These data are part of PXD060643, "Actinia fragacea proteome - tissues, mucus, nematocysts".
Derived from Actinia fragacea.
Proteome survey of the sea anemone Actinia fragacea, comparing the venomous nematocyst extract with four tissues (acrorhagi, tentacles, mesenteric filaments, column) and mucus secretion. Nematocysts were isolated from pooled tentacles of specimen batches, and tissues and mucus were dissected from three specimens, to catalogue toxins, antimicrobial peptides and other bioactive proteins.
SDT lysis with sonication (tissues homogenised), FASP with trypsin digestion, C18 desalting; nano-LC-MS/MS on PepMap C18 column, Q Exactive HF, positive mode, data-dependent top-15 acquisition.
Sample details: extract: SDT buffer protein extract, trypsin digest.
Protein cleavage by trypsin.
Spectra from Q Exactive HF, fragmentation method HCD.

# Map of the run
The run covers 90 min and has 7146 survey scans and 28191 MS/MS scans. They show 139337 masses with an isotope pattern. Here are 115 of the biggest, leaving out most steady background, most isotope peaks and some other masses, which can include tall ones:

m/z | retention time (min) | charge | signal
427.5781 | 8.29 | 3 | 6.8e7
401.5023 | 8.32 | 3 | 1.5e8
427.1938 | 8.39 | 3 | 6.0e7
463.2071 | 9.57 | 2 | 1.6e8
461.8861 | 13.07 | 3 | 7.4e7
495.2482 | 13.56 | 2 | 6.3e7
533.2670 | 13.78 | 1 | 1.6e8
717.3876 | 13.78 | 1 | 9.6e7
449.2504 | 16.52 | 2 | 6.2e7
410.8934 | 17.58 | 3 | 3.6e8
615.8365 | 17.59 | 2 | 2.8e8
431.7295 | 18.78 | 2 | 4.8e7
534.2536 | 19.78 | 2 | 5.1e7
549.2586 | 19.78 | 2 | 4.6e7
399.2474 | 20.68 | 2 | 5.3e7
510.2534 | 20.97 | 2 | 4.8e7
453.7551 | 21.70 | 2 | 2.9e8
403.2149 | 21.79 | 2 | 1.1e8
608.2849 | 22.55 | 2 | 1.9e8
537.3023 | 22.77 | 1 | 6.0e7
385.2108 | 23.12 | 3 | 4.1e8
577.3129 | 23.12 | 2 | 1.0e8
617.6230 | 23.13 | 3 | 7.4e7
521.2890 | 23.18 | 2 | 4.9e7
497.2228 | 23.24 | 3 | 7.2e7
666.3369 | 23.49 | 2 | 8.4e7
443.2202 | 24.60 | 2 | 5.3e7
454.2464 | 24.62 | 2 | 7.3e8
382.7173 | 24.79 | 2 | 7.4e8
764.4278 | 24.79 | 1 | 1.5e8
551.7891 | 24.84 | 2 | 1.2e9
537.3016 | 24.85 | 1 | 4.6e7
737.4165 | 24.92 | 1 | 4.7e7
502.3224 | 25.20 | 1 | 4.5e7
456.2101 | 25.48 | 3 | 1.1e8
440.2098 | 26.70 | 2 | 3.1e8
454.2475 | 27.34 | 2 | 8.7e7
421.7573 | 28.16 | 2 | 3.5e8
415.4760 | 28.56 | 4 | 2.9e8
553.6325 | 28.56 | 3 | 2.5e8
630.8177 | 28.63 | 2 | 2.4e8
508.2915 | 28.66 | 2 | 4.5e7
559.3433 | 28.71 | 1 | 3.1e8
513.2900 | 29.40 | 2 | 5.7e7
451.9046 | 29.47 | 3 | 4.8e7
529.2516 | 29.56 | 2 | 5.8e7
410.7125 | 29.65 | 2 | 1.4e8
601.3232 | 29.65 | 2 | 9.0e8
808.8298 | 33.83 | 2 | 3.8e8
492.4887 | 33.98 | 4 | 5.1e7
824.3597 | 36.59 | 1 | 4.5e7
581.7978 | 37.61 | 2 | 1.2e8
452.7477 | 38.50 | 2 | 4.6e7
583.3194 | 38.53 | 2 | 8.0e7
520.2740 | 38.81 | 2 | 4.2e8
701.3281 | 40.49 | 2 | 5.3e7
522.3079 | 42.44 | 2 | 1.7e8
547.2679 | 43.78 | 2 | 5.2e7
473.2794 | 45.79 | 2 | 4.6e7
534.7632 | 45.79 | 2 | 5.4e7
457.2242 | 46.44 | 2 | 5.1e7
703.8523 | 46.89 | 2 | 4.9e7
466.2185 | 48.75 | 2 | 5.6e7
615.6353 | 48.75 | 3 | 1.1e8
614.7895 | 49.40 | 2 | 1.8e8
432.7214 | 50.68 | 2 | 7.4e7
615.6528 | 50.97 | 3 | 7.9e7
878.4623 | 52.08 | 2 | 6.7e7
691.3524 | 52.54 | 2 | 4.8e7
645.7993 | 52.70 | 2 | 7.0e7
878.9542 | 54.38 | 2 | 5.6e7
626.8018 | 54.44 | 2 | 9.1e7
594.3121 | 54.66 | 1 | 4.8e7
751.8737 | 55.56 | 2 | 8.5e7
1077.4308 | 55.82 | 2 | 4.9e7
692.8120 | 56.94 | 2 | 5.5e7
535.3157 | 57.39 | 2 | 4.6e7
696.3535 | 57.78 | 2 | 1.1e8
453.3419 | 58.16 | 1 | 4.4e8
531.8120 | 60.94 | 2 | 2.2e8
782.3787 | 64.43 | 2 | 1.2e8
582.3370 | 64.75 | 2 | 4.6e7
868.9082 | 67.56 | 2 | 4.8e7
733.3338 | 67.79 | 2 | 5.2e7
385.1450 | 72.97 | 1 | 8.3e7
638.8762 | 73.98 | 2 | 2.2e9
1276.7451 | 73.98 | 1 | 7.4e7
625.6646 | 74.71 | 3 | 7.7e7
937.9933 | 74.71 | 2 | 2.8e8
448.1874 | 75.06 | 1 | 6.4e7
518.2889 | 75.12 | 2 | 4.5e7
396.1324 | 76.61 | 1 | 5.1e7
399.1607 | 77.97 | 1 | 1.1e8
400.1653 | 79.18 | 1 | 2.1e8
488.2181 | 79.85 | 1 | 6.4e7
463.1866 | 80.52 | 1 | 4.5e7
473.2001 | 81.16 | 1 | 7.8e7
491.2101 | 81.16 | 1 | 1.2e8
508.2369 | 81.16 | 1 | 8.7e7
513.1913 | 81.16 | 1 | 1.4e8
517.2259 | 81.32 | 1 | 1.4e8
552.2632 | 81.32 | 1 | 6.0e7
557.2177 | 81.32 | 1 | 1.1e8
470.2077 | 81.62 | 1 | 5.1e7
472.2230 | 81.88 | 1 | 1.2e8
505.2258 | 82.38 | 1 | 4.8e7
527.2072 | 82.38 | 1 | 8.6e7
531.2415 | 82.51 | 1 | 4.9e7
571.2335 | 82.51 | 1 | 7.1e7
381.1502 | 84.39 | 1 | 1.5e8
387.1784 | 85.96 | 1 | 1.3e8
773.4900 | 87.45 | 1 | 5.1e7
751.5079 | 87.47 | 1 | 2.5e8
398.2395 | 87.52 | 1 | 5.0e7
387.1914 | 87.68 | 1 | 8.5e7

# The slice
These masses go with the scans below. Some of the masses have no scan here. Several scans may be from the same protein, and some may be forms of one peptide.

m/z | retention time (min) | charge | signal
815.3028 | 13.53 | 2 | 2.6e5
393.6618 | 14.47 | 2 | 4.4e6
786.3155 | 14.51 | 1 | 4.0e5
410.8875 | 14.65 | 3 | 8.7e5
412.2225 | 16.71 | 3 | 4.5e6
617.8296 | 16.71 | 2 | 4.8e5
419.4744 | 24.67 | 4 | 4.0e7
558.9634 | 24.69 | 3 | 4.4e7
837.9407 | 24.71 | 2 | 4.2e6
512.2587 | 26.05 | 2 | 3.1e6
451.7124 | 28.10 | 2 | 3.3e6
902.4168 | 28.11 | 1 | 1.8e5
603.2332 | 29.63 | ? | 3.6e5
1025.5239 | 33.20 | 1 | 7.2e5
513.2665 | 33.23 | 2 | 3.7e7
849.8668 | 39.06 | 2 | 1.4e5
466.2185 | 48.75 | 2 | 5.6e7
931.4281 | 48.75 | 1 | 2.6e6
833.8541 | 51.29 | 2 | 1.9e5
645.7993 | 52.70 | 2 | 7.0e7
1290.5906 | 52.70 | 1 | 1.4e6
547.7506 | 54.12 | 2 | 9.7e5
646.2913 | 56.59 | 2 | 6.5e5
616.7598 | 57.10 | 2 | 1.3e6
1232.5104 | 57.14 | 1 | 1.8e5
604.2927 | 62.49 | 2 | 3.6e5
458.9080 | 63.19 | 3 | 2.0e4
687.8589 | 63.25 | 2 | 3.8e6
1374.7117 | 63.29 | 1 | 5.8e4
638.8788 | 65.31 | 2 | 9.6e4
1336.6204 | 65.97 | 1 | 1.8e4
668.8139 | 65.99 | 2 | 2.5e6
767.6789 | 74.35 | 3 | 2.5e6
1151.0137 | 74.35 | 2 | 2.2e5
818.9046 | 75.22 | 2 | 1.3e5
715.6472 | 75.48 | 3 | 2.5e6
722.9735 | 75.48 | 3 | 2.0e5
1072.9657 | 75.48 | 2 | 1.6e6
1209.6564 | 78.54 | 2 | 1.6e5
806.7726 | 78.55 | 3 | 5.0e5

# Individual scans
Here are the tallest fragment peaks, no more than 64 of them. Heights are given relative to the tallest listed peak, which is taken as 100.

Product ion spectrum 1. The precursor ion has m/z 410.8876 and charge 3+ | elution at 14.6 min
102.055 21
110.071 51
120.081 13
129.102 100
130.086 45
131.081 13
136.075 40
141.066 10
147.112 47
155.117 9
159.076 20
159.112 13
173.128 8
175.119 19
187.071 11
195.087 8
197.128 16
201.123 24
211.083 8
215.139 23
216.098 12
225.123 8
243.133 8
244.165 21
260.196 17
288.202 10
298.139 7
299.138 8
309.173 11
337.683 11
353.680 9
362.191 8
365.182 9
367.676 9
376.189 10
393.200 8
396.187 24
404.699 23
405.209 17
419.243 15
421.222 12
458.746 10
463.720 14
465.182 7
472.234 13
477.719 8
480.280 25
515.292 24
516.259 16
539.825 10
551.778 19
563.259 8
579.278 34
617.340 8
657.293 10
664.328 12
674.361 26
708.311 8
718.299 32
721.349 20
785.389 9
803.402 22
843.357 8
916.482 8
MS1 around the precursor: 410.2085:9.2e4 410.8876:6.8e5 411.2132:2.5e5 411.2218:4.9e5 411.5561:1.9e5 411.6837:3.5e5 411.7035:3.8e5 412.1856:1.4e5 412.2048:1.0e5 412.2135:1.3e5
Top candidate: KADLEGHGYLK (almost certain)
Protein: Uncharacterized protein LOC116292849 (LOC116292849, A0A6P8HTP1, Actinia tenebrosa)
Assigned peaks:
129.10  y1-H2O
110.07  imm. H
147.11  y1
130.09  y1-NH3
136.08  imm. Y
674.36  y6
480.28  y4
396.19  b8-NH3^2+
215.14  internal-LE-CO
404.70  b8^2+
803.40  y7
102.06  imm. E
159.08  internal-AD-CO
551.78  y10^2+
260.20  y2
405.21  p-NH3^3+
516.26  y9^2+
187.07  internal-AD
337.68  y6^2+
309.17  y5^2+
376.19  b7^2+
458.75  y8^2+
785.39  y7-H2O
367.68  b7-NH3^2+
225.12  internal-LE-H2O
617.34  y5
195.09  internal-GH
477.72  b9-NH3^2+
243.13  internal-LE
393.20  y7-H2O^2+
916.48  y8
298.14  b3-NH3

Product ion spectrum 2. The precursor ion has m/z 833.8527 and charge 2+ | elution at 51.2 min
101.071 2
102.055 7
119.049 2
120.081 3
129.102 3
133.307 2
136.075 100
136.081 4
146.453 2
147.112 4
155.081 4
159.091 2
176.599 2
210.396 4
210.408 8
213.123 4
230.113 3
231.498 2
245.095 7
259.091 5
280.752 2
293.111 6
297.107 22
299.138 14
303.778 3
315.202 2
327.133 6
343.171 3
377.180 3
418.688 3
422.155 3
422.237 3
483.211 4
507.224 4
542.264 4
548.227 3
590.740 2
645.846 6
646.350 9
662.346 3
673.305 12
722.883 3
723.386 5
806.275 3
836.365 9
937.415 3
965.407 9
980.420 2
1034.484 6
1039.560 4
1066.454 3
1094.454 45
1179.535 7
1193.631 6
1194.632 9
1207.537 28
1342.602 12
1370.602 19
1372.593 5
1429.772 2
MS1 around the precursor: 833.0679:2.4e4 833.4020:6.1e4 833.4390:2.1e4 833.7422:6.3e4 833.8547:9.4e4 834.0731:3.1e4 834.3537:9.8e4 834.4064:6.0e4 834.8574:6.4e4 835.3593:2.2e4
Top candidate: RADQAMYEELYYD (almost certain)
Protein: DELTA-actitoxin-Afr1c (A0A515MEN7, Actinia fragacea)
Assigned peaks:
136.08  imm. Y
1094.45  b9
1207.54  b10
297.11  y2
1370.60  b11
299.14  internal-YY-CO
673.31  b6
1342.60  a11
965.41  b8
836.37  b7
102.06  imm. E
1179.54  a10
293.11  internal-YE
327.13  internal-YY
259.09  internal-EE
542.26  b5
483.21  b8^2+
343.17  b3
422.16  internal-YEE
418.69  b7^2+
1066.45  a9
937.42  a8
101.07  imm. Q

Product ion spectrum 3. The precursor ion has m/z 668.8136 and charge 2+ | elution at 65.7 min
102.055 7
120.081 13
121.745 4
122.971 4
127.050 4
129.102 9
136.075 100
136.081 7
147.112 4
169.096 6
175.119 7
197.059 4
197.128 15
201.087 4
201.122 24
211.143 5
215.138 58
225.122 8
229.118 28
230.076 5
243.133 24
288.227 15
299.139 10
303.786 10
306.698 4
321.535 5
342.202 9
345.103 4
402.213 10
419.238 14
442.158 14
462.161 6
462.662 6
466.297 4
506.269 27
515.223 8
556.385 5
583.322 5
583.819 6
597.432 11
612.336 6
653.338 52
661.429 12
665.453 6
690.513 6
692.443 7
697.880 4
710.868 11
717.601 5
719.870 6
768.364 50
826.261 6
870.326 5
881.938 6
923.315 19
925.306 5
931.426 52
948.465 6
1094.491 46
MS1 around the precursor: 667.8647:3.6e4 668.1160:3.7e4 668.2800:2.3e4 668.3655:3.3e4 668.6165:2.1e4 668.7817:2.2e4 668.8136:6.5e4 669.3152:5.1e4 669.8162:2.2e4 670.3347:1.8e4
Top candidate: ELYYDFSPFR (almost certain)
Protein: DELTA-actitoxin-Afr1c (A0A515MEN7, Actinia fragacea)
Assigned peaks:
136.08  imm. Y
215.14  a2
931.43  y7
653.34  y5
768.36  y6
1094.49  y8
506.27  y4
243.13  b2
442.16  internal-YYD
419.24  y3
120.08  imm. F
402.21  y3-NH3
225.12  b2-H2O
175.12  y1
102.06  a1

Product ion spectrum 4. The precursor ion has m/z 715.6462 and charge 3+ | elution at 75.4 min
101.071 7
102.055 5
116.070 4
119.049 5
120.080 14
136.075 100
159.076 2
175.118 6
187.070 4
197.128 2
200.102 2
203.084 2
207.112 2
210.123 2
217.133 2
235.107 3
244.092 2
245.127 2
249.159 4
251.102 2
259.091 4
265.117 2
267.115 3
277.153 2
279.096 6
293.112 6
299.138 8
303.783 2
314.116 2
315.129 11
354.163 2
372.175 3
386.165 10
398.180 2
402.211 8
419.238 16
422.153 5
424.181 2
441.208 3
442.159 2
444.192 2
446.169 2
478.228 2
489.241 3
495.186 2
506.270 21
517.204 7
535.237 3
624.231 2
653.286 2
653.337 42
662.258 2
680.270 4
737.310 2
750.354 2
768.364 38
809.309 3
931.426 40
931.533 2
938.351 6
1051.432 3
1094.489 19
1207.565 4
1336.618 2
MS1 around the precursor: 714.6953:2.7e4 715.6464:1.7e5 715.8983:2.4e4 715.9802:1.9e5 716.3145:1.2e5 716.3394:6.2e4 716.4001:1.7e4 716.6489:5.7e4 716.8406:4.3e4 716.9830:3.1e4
Relative to scan 3, this peptide measures about 808.30 Da heavier. Shared peaks include scan 3's y1, y3, y4, y5, y6, y7 and y8. Moved by the same mass: that scan's b2 to 1051.43 (b9 here).
Top candidate: ADQAMYEELYYDFSPFR (almost certain)
Protein: DELTA-actitoxin-Afr1c (A0A515MEN7, Actinia fragacea)
Assigned peaks:
136.08  imm. Y
653.34  y5
931.43  y7
768.36  y6
506.27  y4
1094.49  y8
419.24  y3
120.08  imm. F
315.13  b3
386.17  b4
402.21  y3-NH3
101.07  imm. Q
517.20  b5
938.35  b8
279.10  internal-YD
293.11  internal-YE
175.12  y1
422.15  internal-YEE
102.06  imm. E
187.07  b2
680.27  b6
259.09  internal-EE
249.16  internal-LY-CO
1207.57  y9
235.11  internal-FS
809.31  b7
372.18  internal-EEL
535.24  internal-YEEL
1051.43  b9
489.24  y4-NH3
1336.62  y10
251.10  internal-YD-CO
159.08  a2
210.12  y3^2+
265.12  internal-YE-CO
446.17  internal-DQAM
245.13  y4-NH3^2+
200.10  internal-QA
244.09  internal-DQ
750.35  y6-H2O
203.08  internal-AM
442.16  internal-YYD
662.26  b6-H2O
207.11  internal-FS-CO
354.16  internal-EEL-H2O
495.19  internal-AMYE
277.15  internal-LY

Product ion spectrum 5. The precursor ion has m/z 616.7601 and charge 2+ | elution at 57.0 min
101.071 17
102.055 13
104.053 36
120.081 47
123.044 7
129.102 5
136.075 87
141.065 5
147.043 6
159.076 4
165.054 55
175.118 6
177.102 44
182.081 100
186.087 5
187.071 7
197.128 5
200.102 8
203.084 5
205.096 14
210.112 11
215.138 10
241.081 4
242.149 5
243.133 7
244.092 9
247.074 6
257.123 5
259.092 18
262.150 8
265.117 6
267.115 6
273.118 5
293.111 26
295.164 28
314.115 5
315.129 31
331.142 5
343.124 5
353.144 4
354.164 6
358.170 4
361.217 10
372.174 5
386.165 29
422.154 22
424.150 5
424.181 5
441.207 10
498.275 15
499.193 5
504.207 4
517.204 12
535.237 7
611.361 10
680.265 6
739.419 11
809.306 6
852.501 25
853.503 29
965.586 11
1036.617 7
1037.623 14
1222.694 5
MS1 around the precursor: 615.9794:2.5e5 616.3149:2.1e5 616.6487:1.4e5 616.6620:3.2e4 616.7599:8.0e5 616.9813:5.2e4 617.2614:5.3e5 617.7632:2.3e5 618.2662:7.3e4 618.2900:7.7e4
Relative to scan 4, the neutral mass is about 912.41 Da lighter. Recurring here: scan 4's b2, b3, b4, b5, b6 and b7. Moved by the same mass: scan 4's y8 to 182.08 (y1 here).
Top candidate: ADQAMYEELY (almost certain)
Protein: DELTA-actitoxin-Afr1c (A0A515MEN7, Actinia fragacea)
Assigned peaks:
182.08  y1
136.08  imm. Y
104.05  imm. M
315.13  b3
386.17  b4
295.16  y2
422.15  internal-YEE
101.07  imm. Q
102.06  imm. E
517.20  b5
535.24  y4-H2O
187.07  b2
680.27  b6
809.31  b7
354.16  internal-EEL-H2O
372.17  internal-EEL
331.14  internal-QAM
424.15  internal-MYE
499.19  b5-H2O
358.17  a4
159.08  a2

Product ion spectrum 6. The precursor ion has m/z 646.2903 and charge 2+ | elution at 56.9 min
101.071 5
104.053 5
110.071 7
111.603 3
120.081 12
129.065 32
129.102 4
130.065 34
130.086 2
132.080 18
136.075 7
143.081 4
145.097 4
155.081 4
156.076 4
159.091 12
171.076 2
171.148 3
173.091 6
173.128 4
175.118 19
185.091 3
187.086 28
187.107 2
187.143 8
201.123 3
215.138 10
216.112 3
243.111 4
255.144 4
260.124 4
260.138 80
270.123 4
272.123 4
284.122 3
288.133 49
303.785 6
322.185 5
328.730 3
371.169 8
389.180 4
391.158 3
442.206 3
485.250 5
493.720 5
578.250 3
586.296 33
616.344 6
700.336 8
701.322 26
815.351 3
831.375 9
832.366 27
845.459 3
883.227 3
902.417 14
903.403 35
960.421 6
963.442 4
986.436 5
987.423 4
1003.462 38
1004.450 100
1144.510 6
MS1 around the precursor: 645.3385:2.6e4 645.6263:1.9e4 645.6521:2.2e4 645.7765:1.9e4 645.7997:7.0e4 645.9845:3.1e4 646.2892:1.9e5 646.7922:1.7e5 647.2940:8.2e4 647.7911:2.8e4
Top candidate: TWTAMN[+0.9840]TYFR (almost certain)
Protein: DELTA-actitoxin-Afr1c (A0A515MEN7, Actinia fragacea)
Assigned peaks:
1004.45  y8
260.14  a2
288.13  b2
903.40  y7
586.30  y4
832.37  y6
701.32  y5
175.12  y1
159.09  imm. W
120.08  imm. F
371.17  b3-H2O
136.08  imm. Y
173.09  internal-TA
493.72  y8-H2O^2+
485.25  y3
322.19  y2
986.44  y8-H2O
104.05  imm. M
987.42  y8-NH3
389.18  b3
155.08  internal-TA-H2O
270.12  b2-H2O
145.10  internal-TA-CO
442.21  b4-H2O

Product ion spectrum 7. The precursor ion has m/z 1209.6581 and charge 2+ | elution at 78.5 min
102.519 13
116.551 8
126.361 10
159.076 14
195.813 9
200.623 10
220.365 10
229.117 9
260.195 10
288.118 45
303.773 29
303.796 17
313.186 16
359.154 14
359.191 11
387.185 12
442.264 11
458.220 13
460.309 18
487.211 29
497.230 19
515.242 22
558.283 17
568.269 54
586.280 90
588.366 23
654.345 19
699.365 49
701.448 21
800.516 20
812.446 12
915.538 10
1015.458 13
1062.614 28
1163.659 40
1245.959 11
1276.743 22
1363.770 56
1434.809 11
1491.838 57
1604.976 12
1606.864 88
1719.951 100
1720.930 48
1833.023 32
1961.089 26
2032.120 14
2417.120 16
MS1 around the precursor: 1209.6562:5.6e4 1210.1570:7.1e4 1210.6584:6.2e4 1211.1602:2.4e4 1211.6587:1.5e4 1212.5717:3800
Top candidate: SAEVAGAIIDGASLTFDVLQTVLK (almost certain)
Protein: DELTA-actitoxin-Afr1c (A0A515MEN7, Actinia fragacea)
Assigned peaks:
1719.95  y16
586.28  b7
1606.86  y15
1491.84  y14
1363.77  y12
568.27  b7-H2O
699.37  b8
288.12  b3
1163.66  y10
1833.02  y17
1062.61  y9
1961.09  y19
588.37  y5
515.24  b6
1276.74  y11
701.45  y6
800.52  y7
497.23  b6-H2O
460.31  y4
558.28  a7
313.19  internal-AGAI
2032.12  y20
159.08  b2
458.22  b5
387.19  b4
812.45  b9
359.19  a4
1434.81  y13
442.26  internal-VLQT
260.20  y2
915.54  y8
229.12  internal-EV

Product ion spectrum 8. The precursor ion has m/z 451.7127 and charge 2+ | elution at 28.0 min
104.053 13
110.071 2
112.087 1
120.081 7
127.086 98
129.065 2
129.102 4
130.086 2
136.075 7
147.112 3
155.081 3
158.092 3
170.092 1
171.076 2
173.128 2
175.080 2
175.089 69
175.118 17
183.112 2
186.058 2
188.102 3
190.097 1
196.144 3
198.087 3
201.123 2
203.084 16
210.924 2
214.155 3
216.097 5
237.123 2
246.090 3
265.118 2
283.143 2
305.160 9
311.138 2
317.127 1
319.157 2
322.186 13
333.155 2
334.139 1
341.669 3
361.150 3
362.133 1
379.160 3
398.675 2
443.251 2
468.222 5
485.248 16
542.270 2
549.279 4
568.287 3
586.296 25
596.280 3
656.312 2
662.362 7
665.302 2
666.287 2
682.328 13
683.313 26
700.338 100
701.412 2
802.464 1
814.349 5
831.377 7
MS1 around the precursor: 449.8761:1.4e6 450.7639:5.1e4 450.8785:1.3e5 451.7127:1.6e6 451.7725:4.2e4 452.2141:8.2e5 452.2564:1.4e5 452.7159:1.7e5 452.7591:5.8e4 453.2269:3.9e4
Compared with scan 6, the neutral mass is about 389.16 Da lighter. The peaks in common include that scan's y1, y2, y3 and y4.
Top candidate: AMNTYFR (almost certain)
Protein: DELTA-actitoxin-Afr1c (A0A515MEN7, Actinia fragacea)
Assigned peaks:
700.34  y5
175.09  a2
683.31  y5-NH3
586.30  y4
175.12  y1
485.25  y3
203.08  b2
104.05  imm. M
682.33  y5-H2O
322.19  y2
305.16  y2-NH3
831.38  y6
136.08  imm. Y
120.08  imm. F
814.35  y6-NH3
216.10  internal-NT
468.22  y3-NH3
158.09  y1-NH3
188.10  internal-NT-CO
246.09  internal-MN
361.15  internal-NTY-H2O
341.67  y5-H2O^2+
198.09  internal-NT-H2O
568.29  y4-H2O
379.16  internal-NTY
283.14  internal-YF-CO
311.14  internal-YF
265.12  internal-TY
237.12  internal-TY-CO
317.13  b3
112.09  imm. R-NH3

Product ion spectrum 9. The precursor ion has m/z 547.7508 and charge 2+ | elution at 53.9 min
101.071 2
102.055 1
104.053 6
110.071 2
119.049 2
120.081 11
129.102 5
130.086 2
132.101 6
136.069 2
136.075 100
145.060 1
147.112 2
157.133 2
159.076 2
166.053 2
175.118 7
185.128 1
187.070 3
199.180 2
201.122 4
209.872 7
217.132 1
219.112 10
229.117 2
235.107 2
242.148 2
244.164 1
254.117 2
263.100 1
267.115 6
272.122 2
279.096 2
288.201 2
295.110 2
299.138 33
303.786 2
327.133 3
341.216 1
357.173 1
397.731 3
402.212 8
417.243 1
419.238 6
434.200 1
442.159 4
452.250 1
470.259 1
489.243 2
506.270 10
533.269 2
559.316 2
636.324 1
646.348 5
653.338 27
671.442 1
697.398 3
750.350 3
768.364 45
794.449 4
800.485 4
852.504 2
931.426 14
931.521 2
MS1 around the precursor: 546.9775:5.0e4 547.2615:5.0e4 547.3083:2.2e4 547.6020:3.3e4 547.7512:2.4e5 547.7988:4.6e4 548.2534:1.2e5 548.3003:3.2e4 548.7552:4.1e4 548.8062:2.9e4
Compared with scan 3, the neutral mass is about 242.13 Da lighter. The peaks in common include that scan's y1, y3, y4, y5, y6 and y7.
Top candidate: YYDFSPFR (almost certain)
Protein: DELTA-actitoxin-Afr1c (A0A515MEN7, Actinia fragacea)
Assigned peaks:
136.08  imm. Y
768.36  y6
299.14  a2
653.34  y5
931.43  y7
120.08  imm. F
506.27  y4
402.21  y3-NH3
175.12  y1
419.24  y3
442.16  b3
327.13  b2
750.35  y6-H2O
235.11  internal-FS
279.10  internal-YD
489.24  y4-NH3
263.10  internal-DF

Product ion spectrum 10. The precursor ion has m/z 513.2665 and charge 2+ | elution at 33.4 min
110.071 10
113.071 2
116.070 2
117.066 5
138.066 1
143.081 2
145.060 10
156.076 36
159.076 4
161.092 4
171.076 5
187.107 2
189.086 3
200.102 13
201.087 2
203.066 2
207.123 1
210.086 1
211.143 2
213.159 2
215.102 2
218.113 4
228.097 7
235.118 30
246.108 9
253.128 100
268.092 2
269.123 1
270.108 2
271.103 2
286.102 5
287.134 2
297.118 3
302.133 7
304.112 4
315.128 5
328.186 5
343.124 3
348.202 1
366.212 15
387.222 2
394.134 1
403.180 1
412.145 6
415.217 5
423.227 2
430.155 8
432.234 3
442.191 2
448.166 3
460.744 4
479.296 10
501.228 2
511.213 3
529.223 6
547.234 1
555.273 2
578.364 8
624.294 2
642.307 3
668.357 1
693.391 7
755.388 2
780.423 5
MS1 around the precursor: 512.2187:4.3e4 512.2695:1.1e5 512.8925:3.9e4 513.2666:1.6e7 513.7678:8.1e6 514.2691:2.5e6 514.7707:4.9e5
Top candidate: SGTSDVILPH (almost certain)
Protein: DELTA-actitoxin-Afr1c (A0A515MEN7, Actinia fragacea)
Assigned peaks:
253.13  y2
156.08  y1
235.12  y2-H2O
366.21  y3
479.30  y4
145.06  b2
110.07  imm. H
246.11  b3
430.16  b5-H2O
578.36  y5
302.13  internal-SDV
693.39  y6
228.10  b3-H2O
529.22  b6-H2O
315.13  b4-H2O
171.08  internal-TS-H2O
286.10  internal-TSD-H2O
415.22  internal-SDVI
780.42  y7
328.19  internal-DVI
117.07  a2
460.74  y9-H2O^2+
161.09  internal-TS-CO
159.08  internal-GT
218.11  a3
304.11  internal-TSD
642.31  b7-H2O
189.09  internal-TS
432.23  y8-H2O^2+
448.17  b5
203.07  internal-SD
187.11  internal-DV-CO
755.39  b8-H2O
211.14  internal-LP
215.10  internal-DV
213.16  internal-VI
403.18  internal-TSDV
547.23  b6
138.07  y1-H2O
348.20  y3-H2O

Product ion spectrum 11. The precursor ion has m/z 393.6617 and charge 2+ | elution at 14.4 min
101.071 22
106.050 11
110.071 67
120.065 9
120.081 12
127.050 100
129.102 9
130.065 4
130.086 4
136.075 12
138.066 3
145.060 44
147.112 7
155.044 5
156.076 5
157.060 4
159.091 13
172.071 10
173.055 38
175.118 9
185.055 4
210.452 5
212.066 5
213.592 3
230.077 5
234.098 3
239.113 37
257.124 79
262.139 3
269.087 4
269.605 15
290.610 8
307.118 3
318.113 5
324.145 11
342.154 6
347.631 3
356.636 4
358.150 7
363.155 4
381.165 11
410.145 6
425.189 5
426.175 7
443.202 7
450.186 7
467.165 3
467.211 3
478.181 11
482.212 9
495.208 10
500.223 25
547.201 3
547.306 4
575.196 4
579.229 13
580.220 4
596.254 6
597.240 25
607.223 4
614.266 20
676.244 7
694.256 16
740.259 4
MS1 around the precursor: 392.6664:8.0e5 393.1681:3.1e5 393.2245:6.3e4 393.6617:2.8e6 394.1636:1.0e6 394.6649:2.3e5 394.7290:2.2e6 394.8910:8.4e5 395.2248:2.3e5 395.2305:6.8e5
Top candidate: GDNGWHT (almost certain)
Protein: DELTA-actitoxin-Afr1c (A0A515MEN7, Actinia fragacea)
Assigned peaks:
257.12  y2
110.07  imm. H
145.06  a2
173.06  b2
239.11  y2-H2O
597.24  y5-NH3
500.22  y4
614.27  y5
159.09  imm. W
324.15  internal-WH
381.17  internal-GWH
172.07  internal-NG
495.21  internal-NGWH
482.21  y4-H2O
120.07  y1
358.15  internal-NGW
443.20  y3
596.25  y5-H2O
230.08  internal-DN
425.19  y3-H2O
155.04  b2-H2O
356.64  y6-NH3^2+
269.09  b3-H2O

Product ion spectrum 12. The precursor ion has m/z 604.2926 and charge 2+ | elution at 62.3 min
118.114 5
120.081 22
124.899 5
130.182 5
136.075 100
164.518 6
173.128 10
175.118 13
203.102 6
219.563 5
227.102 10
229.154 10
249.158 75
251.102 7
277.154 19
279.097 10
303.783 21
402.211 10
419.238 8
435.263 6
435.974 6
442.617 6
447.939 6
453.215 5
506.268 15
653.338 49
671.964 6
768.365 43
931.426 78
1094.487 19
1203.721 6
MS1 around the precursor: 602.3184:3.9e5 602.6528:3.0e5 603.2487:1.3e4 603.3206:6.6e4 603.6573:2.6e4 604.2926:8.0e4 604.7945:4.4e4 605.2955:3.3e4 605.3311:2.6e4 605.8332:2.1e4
Compared with scan 9, the neutral mass is about 113.08 Da heavier. Shared peaks include that scan's y1, y3, y4, y5, y6 and y7.
Top candidate: LYYDFSPFR (almost certain)
Protein: DELTA-actitoxin-Afr1c (A0A515MEN7, Actinia fragacea)
Assigned peaks:
136.08  imm. Y
931.43  y7
249.16  a2
653.34  y5
768.37  y6
120.08  imm. F
1094.49  y8
277.15  b2
506.27  y4
175.12  y1
279.10  internal-YD
402.21  y3-NH3
419.24  y3
251.10  internal-YD-CO

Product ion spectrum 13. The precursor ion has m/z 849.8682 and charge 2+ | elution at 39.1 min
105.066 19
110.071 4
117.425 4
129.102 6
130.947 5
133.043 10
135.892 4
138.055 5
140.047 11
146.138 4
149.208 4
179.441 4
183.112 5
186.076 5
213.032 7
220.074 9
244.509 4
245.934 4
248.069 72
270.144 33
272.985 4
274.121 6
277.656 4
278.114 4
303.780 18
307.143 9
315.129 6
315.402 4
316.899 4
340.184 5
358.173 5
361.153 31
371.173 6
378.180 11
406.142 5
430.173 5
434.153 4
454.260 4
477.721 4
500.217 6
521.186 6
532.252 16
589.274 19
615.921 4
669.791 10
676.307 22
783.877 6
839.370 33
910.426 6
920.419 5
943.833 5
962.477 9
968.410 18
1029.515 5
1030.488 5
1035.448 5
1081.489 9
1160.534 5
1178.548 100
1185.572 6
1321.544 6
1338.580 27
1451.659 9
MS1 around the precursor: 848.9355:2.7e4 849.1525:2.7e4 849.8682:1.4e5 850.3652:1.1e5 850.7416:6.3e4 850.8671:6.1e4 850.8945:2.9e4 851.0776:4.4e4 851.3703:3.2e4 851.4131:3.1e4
Top candidate: SC[+57.0215]IC[+57.0215]PLEYSGPQC[+57.0215]K (almost certain)
Protein: MAM and LDL-receptor class A domain-containing protein 2-like (LOC116297172, A0A6P8I808, Actinia tenebrosa)
Assigned peaks:
1178.55  y10
248.07  b2
839.37  y7
361.15  b3
1338.58  y11
676.31  y6
589.27  y5
968.41  y8
532.25  y4
133.04  imm. C(cam)
669.79  y11^2+
220.07  a2
1081.49  y9
1451.66  y12
307.14  y2
1321.54  y11-NH3
371.17  internal-IC[+57.0215]P
521.19  b4
129.10  y1-H2O
274.12  internal-C[+57.0215]I
500.22  internal-C[+57.0215]PLE
1160.53  y10-H2O
340.18  internal-PLE
434.15  internal-C[+57.0215]IC[+57.0215]

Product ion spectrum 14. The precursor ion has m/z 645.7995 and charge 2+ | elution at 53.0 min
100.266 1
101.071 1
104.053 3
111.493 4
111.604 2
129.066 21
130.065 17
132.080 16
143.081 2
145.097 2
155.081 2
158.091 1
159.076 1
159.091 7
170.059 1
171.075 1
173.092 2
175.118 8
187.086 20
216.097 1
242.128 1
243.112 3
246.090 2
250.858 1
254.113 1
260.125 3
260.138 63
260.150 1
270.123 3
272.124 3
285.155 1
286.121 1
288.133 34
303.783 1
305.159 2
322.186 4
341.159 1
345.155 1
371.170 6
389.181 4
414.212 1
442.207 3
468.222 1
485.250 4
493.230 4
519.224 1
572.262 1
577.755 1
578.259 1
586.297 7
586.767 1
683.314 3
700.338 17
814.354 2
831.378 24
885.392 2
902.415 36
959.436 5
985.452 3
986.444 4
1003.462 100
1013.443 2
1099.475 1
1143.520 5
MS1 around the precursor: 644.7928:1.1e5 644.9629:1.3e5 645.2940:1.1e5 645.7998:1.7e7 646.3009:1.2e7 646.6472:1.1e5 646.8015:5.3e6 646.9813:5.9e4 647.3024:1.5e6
Against scan 6, this peptide measures about 0.98 Da lighter. Recurring here: scan 6's b2, b3, y1, y2, y3 and y4. Moved by the same mass: scan 6's y5 to 700.34, y6 to 831.38, y7 to 902.42, y8 to 1003.46.
Top candidate: TWTAMNTYFR (almost certain)
Protein: DELTA-actitoxin-Afr1c (A0A515MEN7, Actinia fragacea)
Assigned peaks:
1003.46  y8
260.14  a2
902.42  y7
288.13  b2
831.38  y6
700.34  y5
175.12  y1
159.09  imm. W
586.30  y4
371.17  b3-H2O
986.44  y8-NH3
485.25  y3
493.23  y8-H2O^2+
322.19  y2
389.18  b3
985.45  y8-H2O
683.31  y5-NH3
442.21  b4-H2O
104.05  imm. M
270.12  b2-H2O
305.16  y2-NH3
173.09  internal-TA
145.10  internal-TA-CO
814.35  y6-NH3
885.39  y7-NH3
155.08  internal-TA-H2O
246.09  internal-MN
468.22  y3-NH3
158.09  y1-NH3
216.10  internal-NT

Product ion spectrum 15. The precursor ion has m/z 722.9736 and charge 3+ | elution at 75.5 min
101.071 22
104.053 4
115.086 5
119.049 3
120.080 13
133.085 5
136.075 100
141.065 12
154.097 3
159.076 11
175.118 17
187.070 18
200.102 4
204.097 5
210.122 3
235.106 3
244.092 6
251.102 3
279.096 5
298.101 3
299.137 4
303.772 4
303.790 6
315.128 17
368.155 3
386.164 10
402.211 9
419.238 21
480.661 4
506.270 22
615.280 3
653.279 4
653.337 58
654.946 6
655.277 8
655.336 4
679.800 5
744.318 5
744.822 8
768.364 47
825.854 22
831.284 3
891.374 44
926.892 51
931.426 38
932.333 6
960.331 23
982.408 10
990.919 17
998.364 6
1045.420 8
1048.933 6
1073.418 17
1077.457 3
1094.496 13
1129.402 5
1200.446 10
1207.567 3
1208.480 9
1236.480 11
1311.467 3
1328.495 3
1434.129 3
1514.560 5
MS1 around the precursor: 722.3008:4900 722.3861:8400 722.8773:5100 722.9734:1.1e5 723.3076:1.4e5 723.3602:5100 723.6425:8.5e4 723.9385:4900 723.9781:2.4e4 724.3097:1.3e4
Compared with scan 4, this peptide measures about 21.98 Da heavier. The peaks in common include scan 4's y3, y3^2+, y4, y5, y6, y7, y8 and y9. Shifted by that mass: scan 4's b8 to 960.33, b9 to 1073.42.
Top candidate: ADQAMYEELYYDFSPFR, carrying a sodium ion in place of a proton (+21.982 Da) at an undetermined site (highly likely)
Protein: DELTA-actitoxin-Afr1c (A0A515MEN7, Actinia fragacea)
Assigned peaks:
136.08  imm. Y
653.34  y5
926.89  y14^2+
768.36  y6
891.37  y13^2+
931.43  y7
960.33  b8
825.85  y12^2+
506.27  y4
101.07  imm. Q
419.24  y3
187.07  b2
315.13  b3
1073.42  b9
990.92  y15^2+
175.12  y1
1094.50  y8
120.08  imm. F
1236.48  b10
159.08  a2
386.16  b4
982.41  y15-NH3^2+
402.21  y3-NH3
1208.48  a10
744.82  y11^2+ iso1
1045.42  a9
244.09  internal-DQ
932.33  a8
744.32  y11^2+
679.80  y10^2+
279.10  internal-YD
1514.56  b12
104.05  imm. M
200.10  internal-QA
235.11  internal-FS
210.12  y3^2+
251.10  internal-YD-CO
1077.46  y8-NH3
1207.57  y9
368.16  b4-H2O
298.10  b3-NH3

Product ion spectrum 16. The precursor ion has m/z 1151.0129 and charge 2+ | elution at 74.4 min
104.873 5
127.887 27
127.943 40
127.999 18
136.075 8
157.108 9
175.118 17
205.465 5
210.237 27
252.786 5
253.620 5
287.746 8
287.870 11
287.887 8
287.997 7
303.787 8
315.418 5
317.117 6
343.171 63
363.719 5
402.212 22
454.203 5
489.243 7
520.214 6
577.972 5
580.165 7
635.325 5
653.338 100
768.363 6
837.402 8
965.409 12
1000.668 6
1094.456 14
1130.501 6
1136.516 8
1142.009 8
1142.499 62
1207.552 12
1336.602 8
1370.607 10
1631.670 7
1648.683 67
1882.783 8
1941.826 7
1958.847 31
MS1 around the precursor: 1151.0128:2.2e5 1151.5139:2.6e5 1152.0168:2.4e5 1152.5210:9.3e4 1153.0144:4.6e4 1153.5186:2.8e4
Compared with scan 4, the neutral mass is about 156.09 Da heavier. Recurring here: scan 4's y1, y5, y6 and y10. Shifted by that mass: that scan's b2 to 343.17 (b3 here), b7 to 965.41 (b8 here), b8 to 1094.46 (b9 here).
Top candidate: RADQAMYEELYYDFSPFR (almost certain)
Protein: DELTA-actitoxin-Afr1c (A0A515MEN7, Actinia fragacea)
Assigned peaks:
653.34  y5
1648.68  b13
343.17  b3
1142.50  p-NH3^2+
1958.85  y15
402.21  y3-NH3
175.12  y1
1094.46  b9
965.41  b8
1370.61  b11
157.11  y1-H2O
1142.01  p-H2O^2+
1336.60  y10
1882.78  b15
136.08  imm. Y
1941.83  y15-NH3
489.24  y4-NH3
1631.67  b13-NH3
768.36  y6
635.33  y5-H2O
454.20  b4-NH3

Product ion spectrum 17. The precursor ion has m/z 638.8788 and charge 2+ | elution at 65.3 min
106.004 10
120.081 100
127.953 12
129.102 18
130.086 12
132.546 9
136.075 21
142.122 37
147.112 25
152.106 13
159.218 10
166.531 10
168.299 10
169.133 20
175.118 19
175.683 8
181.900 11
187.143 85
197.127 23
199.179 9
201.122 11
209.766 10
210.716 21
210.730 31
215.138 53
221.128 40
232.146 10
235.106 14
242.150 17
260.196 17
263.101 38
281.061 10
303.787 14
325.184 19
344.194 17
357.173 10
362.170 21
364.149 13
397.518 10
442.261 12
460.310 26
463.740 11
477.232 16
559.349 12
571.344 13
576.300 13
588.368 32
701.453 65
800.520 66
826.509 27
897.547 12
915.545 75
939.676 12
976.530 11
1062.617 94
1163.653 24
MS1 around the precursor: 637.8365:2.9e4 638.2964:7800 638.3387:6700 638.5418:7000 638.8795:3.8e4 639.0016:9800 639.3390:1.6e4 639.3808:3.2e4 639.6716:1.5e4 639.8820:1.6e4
Relative to scan 7, the neutral mass is about 1141.56 Da lighter. Shared peaks include scan 7's y2, y4, y5, y6, y7, y8, y9 and y10.
Top candidate: LTFDVLQTVLK (almost certain)
Protein: DELTA-actitoxin-Afr1c (A0A515MEN7, Actinia fragacea)
Assigned peaks:
120.08  imm. F
1062.62  y9
187.14  a2
915.55  y8
800.52  y7
701.45  y6
215.14  b2
263.10  internal-FD
588.37  y5
460.31  y4
147.11  y1
1163.65  y10
197.13  b2-H2O
362.17  internal-FDV
129.10  y1-H2O
260.20  y2
344.19  b3-H2O
242.15  internal-LQ
477.23  b4
235.11  internal-FD-CO
364.15  internal-TFD
571.34  y5-NH3
576.30  b5
130.09  y1-NH3
442.26  internal-VLQT
201.12  internal-TV

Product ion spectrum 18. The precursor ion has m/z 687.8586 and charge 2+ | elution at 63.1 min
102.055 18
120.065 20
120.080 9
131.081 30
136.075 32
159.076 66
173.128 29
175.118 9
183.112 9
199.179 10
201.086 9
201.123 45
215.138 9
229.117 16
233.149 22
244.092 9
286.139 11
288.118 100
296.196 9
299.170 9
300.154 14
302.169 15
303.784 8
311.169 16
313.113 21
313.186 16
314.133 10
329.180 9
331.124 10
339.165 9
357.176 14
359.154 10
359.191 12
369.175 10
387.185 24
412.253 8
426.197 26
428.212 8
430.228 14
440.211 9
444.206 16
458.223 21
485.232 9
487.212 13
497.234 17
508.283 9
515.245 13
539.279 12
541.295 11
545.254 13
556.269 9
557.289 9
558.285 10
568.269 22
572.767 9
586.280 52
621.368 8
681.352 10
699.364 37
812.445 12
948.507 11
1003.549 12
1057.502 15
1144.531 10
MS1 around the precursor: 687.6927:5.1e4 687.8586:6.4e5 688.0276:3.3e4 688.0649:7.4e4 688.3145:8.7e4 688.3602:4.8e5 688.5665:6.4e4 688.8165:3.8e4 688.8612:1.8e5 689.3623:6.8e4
Relative to scan 7, the neutral mass is about 1043.60 Da lighter. Shared peaks include that scan's b2, b3, b4, b5, b6, b7, b8 and b9. Shifted by that mass: that scan's y11 to 233.15 (y2 here).
Top candidate: SAEVAGAIIDGASLT (almost certain)
Protein: DELTA-actitoxin-Afr1c (A0A515MEN7, Actinia fragacea)
Assigned peaks:
288.12  b3
159.08  b2
586.28  b7
201.12  internal-SL
699.36  b8
131.08  a2
173.13  internal-SL-CO
387.19  b4
568.27  b7-H2O
233.15  y2
458.22  b5
120.07  y1
102.06  y1-H2O
497.23  b6-H2O
229.12  internal-EV
313.19  internal-AGAI
302.17  y3-H2O
430.23  y5-H2O
357.18  internal-EVAG
300.15  internal-AEV
545.25  y6-H2O
515.25  b6
359.19  a4
812.45  b9
286.14  internal-IDG
369.18  b4-H2O
558.29  a7
331.12  internal-DGAS
681.35  b8-H2O
183.11  internal-SL-H2O
215.14  y2-H2O
440.21  b5-H2O
299.17  internal-VAGA
329.18  internal-GASL
201.09  internal-AE
244.09  internal-DGA

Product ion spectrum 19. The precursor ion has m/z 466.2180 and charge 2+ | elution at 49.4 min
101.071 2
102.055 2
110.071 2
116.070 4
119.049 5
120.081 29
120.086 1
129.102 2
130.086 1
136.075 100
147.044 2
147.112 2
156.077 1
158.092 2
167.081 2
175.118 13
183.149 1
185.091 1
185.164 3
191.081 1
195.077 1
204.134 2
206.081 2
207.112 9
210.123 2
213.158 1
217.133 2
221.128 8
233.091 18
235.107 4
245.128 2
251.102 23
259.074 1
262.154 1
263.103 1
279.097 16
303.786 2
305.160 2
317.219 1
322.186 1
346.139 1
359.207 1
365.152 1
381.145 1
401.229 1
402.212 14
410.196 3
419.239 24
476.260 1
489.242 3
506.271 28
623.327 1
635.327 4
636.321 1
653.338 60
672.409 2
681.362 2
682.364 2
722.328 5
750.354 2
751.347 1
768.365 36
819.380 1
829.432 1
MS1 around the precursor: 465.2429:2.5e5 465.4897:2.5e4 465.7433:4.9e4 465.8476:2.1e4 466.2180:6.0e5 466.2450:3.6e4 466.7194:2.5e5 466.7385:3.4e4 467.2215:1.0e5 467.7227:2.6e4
Against scan 9, the neutral mass is about 163.07 Da lighter. Recurring here: that scan's y1, y3, y4, y5 and y6. Moved by the same mass: that scan's b3 to 279.10 (b2 here).
Top candidate: YDFSPFR (almost certain)
Protein: DELTA-actitoxin-Afr1c (A0A515MEN7, Actinia fragacea)
Assigned peaks:
136.08  imm. Y
653.34  y5
768.37  y6
120.08  imm. F
506.27  y4
419.24  y3
251.10  a2
279.10  b2
402.21  y3-NH3
175.12  y1
207.11  internal-FS-CO
235.11  internal-FS
635.33  y5-H2O
489.24  y4-NH3
305.16  y2-NH3
245.13  y4-NH3^2+
750.35  y6-H2O
167.08  internal-SP-H2O
158.09  y1-NH3
263.10  internal-DF
322.19  y2
185.09  internal-SP
401.23  y3-H2O

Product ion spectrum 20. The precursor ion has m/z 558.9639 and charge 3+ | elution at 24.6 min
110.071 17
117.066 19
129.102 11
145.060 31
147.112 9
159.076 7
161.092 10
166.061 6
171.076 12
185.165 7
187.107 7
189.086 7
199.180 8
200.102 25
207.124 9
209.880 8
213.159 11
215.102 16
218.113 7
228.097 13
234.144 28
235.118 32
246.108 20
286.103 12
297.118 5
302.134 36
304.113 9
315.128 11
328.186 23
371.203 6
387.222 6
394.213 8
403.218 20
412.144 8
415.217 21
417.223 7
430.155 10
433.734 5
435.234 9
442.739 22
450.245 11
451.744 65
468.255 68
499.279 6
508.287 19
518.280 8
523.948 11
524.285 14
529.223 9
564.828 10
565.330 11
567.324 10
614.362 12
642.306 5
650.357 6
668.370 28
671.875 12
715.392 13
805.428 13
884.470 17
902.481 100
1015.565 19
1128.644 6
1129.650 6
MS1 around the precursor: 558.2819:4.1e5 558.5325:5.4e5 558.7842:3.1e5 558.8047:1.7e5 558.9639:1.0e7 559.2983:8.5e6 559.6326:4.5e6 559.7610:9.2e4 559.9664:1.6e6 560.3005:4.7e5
Against scan 10, the neutral mass is about 649.35 Da heavier. Recurring here: that scan's b2 and b3. Shifted by that mass: scan 10's y1 to 805.43 (y7 here), y2 to 902.48 (y8 here), y3 to 1015.57 (y9 here), y4 to 1128.64 (y10 here).
Top candidate: SGTSDVILPHTVPHSK (almost certain)
Protein: DELTA-actitoxin-Afr1c (A0A515MEN7, Actinia fragacea)
Assigned peaks:
902.48  y8
468.26  y4
451.74  y8^2+
302.13  internal-SDV
235.12  internal-PH
145.06  b2
234.14  y2
668.37  y6
328.19  internal-DVI
442.74  y8-H2O^2+
415.22  internal-SDVI
246.11  b3
403.22  y7^2+
508.29  y9^2+
117.07  a2
1015.57  y9
110.07  imm. H
884.47  y8-H2O
215.10  internal-DV
805.43  y7
228.10  b3-H2O
715.39  y13^2+
671.88  y12^2+
171.08  internal-TS-H2O
286.10  internal-TSD-H2O
614.36  y11^2+
565.33  y10^2+ iso1
129.10  y1-H2O
450.25  y4-H2O
213.16  internal-VI
315.13  b4-H2O
161.09  internal-TS-CO
430.16  b5-H2O
564.83  y10^2+
567.32  y5
147.11  y1
304.11  internal-TSD
529.22  b6-H2O
435.23  internal-PHTV
207.12  internal-PH-CO
394.21  y7-H2O^2+
187.11  internal-DV-CO
218.11  a3
185.17  internal-VI-CO
189.09  internal-TS
159.08  internal-GT
371.20  y3
499.28  y9-H2O^2+
1129.65  y10 iso1
1128.64  y10
650.36  y6-H2O
642.31  b7-H2O

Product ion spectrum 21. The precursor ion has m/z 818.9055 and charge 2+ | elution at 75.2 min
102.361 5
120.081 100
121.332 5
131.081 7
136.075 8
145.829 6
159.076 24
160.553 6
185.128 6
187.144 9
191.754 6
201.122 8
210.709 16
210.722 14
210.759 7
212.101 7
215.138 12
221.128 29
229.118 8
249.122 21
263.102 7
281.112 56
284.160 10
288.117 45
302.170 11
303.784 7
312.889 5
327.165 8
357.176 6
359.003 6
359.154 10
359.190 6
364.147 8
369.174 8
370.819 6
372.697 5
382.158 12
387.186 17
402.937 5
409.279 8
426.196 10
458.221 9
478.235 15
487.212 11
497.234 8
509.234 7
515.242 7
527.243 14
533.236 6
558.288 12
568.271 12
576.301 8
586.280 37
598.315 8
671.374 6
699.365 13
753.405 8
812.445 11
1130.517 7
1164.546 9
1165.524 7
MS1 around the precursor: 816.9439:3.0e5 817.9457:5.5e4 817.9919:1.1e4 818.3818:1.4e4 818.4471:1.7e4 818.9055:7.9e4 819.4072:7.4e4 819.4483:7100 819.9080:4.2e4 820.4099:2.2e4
Relative to scan 18, the neutral mass is about 262.09 Da heavier. Recurring here: scan 18's b2, b3, b4, b5, b6, b7, b8 and b9. Shifted by that mass: scan 18's y1 to 382.16 (y3 here).
Top candidate: SAEVAGAIIDGASLTFD (almost certain)
Protein: DELTA-actitoxin-Afr1c (A0A515MEN7, Actinia fragacea)
Assigned peaks:
120.08  imm. F
281.11  y2
288.12  b3
586.28  b7
221.13  internal-TF-CO
159.08  b2
249.12  internal-TF
387.19  b4
699.37  b8
568.27  b7-H2O
382.16  y3
558.29  a7
215.14  internal-LT
302.17  internal-SLT
812.45  b9
284.16  internal-SLT-H2O
458.22  b5
187.14  internal-LT-CO
364.15  y3-H2O
497.23  b6-H2O
369.17  b4-H2O
201.12  internal-SL
229.12  internal-EV
263.10  y2-H2O
131.08  a2
515.24  b6
185.13  internal-AI
357.18  internal-EVAG
359.19  a4

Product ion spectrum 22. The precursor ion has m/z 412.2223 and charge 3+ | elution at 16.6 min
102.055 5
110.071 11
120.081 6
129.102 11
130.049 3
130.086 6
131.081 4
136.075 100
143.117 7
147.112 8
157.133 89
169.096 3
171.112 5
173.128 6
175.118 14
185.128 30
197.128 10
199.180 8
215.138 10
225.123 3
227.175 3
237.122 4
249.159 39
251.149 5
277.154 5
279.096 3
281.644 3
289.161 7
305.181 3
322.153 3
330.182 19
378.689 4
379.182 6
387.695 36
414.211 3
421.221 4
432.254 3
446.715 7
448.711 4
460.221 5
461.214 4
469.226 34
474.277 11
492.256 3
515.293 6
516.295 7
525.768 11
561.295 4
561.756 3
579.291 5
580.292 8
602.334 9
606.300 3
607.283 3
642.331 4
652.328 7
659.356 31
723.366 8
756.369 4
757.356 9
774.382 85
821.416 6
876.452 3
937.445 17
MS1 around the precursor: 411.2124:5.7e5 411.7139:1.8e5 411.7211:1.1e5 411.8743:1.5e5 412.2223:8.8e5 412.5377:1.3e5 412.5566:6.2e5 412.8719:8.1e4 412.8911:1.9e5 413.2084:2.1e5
Top candidate: ALLYDGQK[+57.0215]NR (highly likely)
Protein: DELTA-actitoxin-Afr1c (A0A515MEN7, Actinia fragacea)
Assigned peaks:
136.08  imm. Y
157.13  a2
774.38  y6
249.16  internal-LY-CO
387.70  y6^2+
469.23  y7^2+
659.36  y5
185.13  b2
330.18  y5^2+
937.45  y7
175.12  y1
474.28  y3
525.77  y8^2+
602.33  y4
757.36  y6-NH3
199.18  internal-LL-CO
289.16  y2
379.18  y6-NH3^2+
460.22  y7-H2O^2+
277.15  internal-LY
756.37  y6-H2O
642.33  y5-NH3
378.69  y6-H2O^2+
279.10  internal-YD
227.18  internal-LL

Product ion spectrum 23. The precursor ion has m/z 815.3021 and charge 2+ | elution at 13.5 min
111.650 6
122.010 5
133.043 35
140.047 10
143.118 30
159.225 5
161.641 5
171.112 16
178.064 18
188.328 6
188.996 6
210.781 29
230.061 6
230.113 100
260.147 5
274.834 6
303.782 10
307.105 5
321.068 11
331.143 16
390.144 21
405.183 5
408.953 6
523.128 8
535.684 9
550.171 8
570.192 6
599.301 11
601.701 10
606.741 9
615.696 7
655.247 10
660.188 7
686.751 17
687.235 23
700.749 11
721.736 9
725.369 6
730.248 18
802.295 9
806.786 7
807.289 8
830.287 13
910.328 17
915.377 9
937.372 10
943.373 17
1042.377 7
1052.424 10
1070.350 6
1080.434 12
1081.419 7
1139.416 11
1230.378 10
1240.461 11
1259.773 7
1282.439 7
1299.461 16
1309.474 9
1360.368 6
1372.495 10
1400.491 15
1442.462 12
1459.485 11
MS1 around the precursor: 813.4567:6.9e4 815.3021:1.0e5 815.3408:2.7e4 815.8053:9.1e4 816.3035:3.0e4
Top candidate: none found

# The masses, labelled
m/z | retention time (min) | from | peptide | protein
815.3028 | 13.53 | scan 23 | unknown | -
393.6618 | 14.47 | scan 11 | GDNGWHT | DELTA-actitoxin-Afr1c (A0A515MEN7)
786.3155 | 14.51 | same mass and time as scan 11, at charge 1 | GDNGWHT | DELTA-actitoxin-Afr1c (A0A515MEN7)
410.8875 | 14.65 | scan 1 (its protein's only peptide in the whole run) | KADLEGHGYLK | Uncharacterized protein LOC116292849 (A0A6P8HTP1) (rests on one peptide)
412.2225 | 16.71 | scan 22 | ALLYDGQK[+57.0215]NR | DELTA-actitoxin-Afr1c (A0A515MEN7)
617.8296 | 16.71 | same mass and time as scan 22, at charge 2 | ALLYDGQK[+57.0215]NR | DELTA-actitoxin-Afr1c (A0A515MEN7)
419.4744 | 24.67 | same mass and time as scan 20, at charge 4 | SGTSDVILPHTVPHSK | DELTA-actitoxin-Afr1c (A0A515MEN7)
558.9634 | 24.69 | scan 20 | SGTSDVILPHTVPHSK | DELTA-actitoxin-Afr1c (A0A515MEN7)
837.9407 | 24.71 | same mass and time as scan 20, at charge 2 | SGTSDVILPHTVPHSK | DELTA-actitoxin-Afr1c (A0A515MEN7)
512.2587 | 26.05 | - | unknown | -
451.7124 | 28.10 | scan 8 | AMNTYFR | DELTA-actitoxin-Afr1c (A0A515MEN7)
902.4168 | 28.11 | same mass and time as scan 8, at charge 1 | AMNTYFR | DELTA-actitoxin-Afr1c (A0A515MEN7)
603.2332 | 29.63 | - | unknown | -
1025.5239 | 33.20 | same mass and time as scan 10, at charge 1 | SGTSDVILPH | DELTA-actitoxin-Afr1c (A0A515MEN7)
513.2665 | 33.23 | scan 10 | SGTSDVILPH | DELTA-actitoxin-Afr1c (A0A515MEN7)
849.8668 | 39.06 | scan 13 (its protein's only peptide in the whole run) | SC[+57.0215]IC[+57.0215]PLEYSGPQC[+57.0215]K | MAM and LDL-receptor class A domain-containing protein 2-like (A0A6P8I808) (rests on one peptide)
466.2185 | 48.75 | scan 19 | YDFSPFR | DELTA-actitoxin-Afr1c (A0A515MEN7)
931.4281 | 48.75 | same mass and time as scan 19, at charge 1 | YDFSPFR | DELTA-actitoxin-Afr1c (A0A515MEN7)
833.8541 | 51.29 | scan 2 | RADQAMYEELYYD | DELTA-actitoxin-Afr1c (A0A515MEN7)
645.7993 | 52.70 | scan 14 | TWTAMNTYFR | DELTA-actitoxin-Afr1c (A0A515MEN7)
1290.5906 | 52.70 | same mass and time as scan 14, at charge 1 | TWTAMNTYFR | DELTA-actitoxin-Afr1c (A0A515MEN7)
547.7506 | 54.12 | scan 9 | YYDFSPFR | DELTA-actitoxin-Afr1c (A0A515MEN7)
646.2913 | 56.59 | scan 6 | TWTAMN[+0.9840]TYFR | DELTA-actitoxin-Afr1c (A0A515MEN7)
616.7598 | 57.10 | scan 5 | ADQAMYEELY | DELTA-actitoxin-Afr1c (A0A515MEN7)
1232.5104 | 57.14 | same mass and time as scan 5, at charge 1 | ADQAMYEELY | DELTA-actitoxin-Afr1c (A0A515MEN7)
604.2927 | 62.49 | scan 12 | LYYDFSPFR | DELTA-actitoxin-Afr1c (A0A515MEN7)
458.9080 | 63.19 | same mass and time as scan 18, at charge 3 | SAEVAGAIIDGASLT | DELTA-actitoxin-Afr1c (A0A515MEN7)
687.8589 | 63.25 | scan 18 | SAEVAGAIIDGASLT | DELTA-actitoxin-Afr1c (A0A515MEN7)
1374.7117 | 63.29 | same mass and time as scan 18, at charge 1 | SAEVAGAIIDGASLT | DELTA-actitoxin-Afr1c (A0A515MEN7)
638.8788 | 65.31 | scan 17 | LTFDVLQTVLK | DELTA-actitoxin-Afr1c (A0A515MEN7)
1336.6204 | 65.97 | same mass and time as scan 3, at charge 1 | ELYYDFSPFR | DELTA-actitoxin-Afr1c (A0A515MEN7)
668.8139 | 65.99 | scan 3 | ELYYDFSPFR | DELTA-actitoxin-Afr1c (A0A515MEN7)
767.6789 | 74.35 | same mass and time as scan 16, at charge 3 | RADQAMYEELYYDFSPFR | DELTA-actitoxin-Afr1c (A0A515MEN7)
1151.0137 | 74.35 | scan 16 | RADQAMYEELYYDFSPFR | DELTA-actitoxin-Afr1c (A0A515MEN7)
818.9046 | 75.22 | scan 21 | SAEVAGAIIDGASLTFD | DELTA-actitoxin-Afr1c (A0A515MEN7)
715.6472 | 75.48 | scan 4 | ADQAMYEELYYDFSPFR | DELTA-actitoxin-Afr1c (A0A515MEN7)
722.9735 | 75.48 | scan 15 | ADQAMYEELYYDFSPFR, carrying a sodium ion in place of a proton (+21.982 Da) at an undetermined site | DELTA-actitoxin-Afr1c (A0A515MEN7)
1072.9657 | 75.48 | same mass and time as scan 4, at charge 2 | ADQAMYEELYYDFSPFR | DELTA-actitoxin-Afr1c (A0A515MEN7)
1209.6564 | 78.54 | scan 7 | SAEVAGAIIDGASLTFDVLQTVLK | DELTA-actitoxin-Afr1c (A0A515MEN7)
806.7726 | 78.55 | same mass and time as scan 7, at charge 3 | SAEVAGAIIDGASLTFDVLQTVLK | DELTA-actitoxin-Afr1c (A0A515MEN7)

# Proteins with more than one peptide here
- Scans 2, 3, 4, 5, 6, 7, 8, 9, 10, 11, 12, 14, 15, 16, 17, 18, 19, 20, 21 and 22: 18 peptides of DELTA-actitoxin-Afr1c (A0A515MEN7, Actinia fragacea). These scans cover residues 1-24, 44-79 and 127-151 of its 179 residues.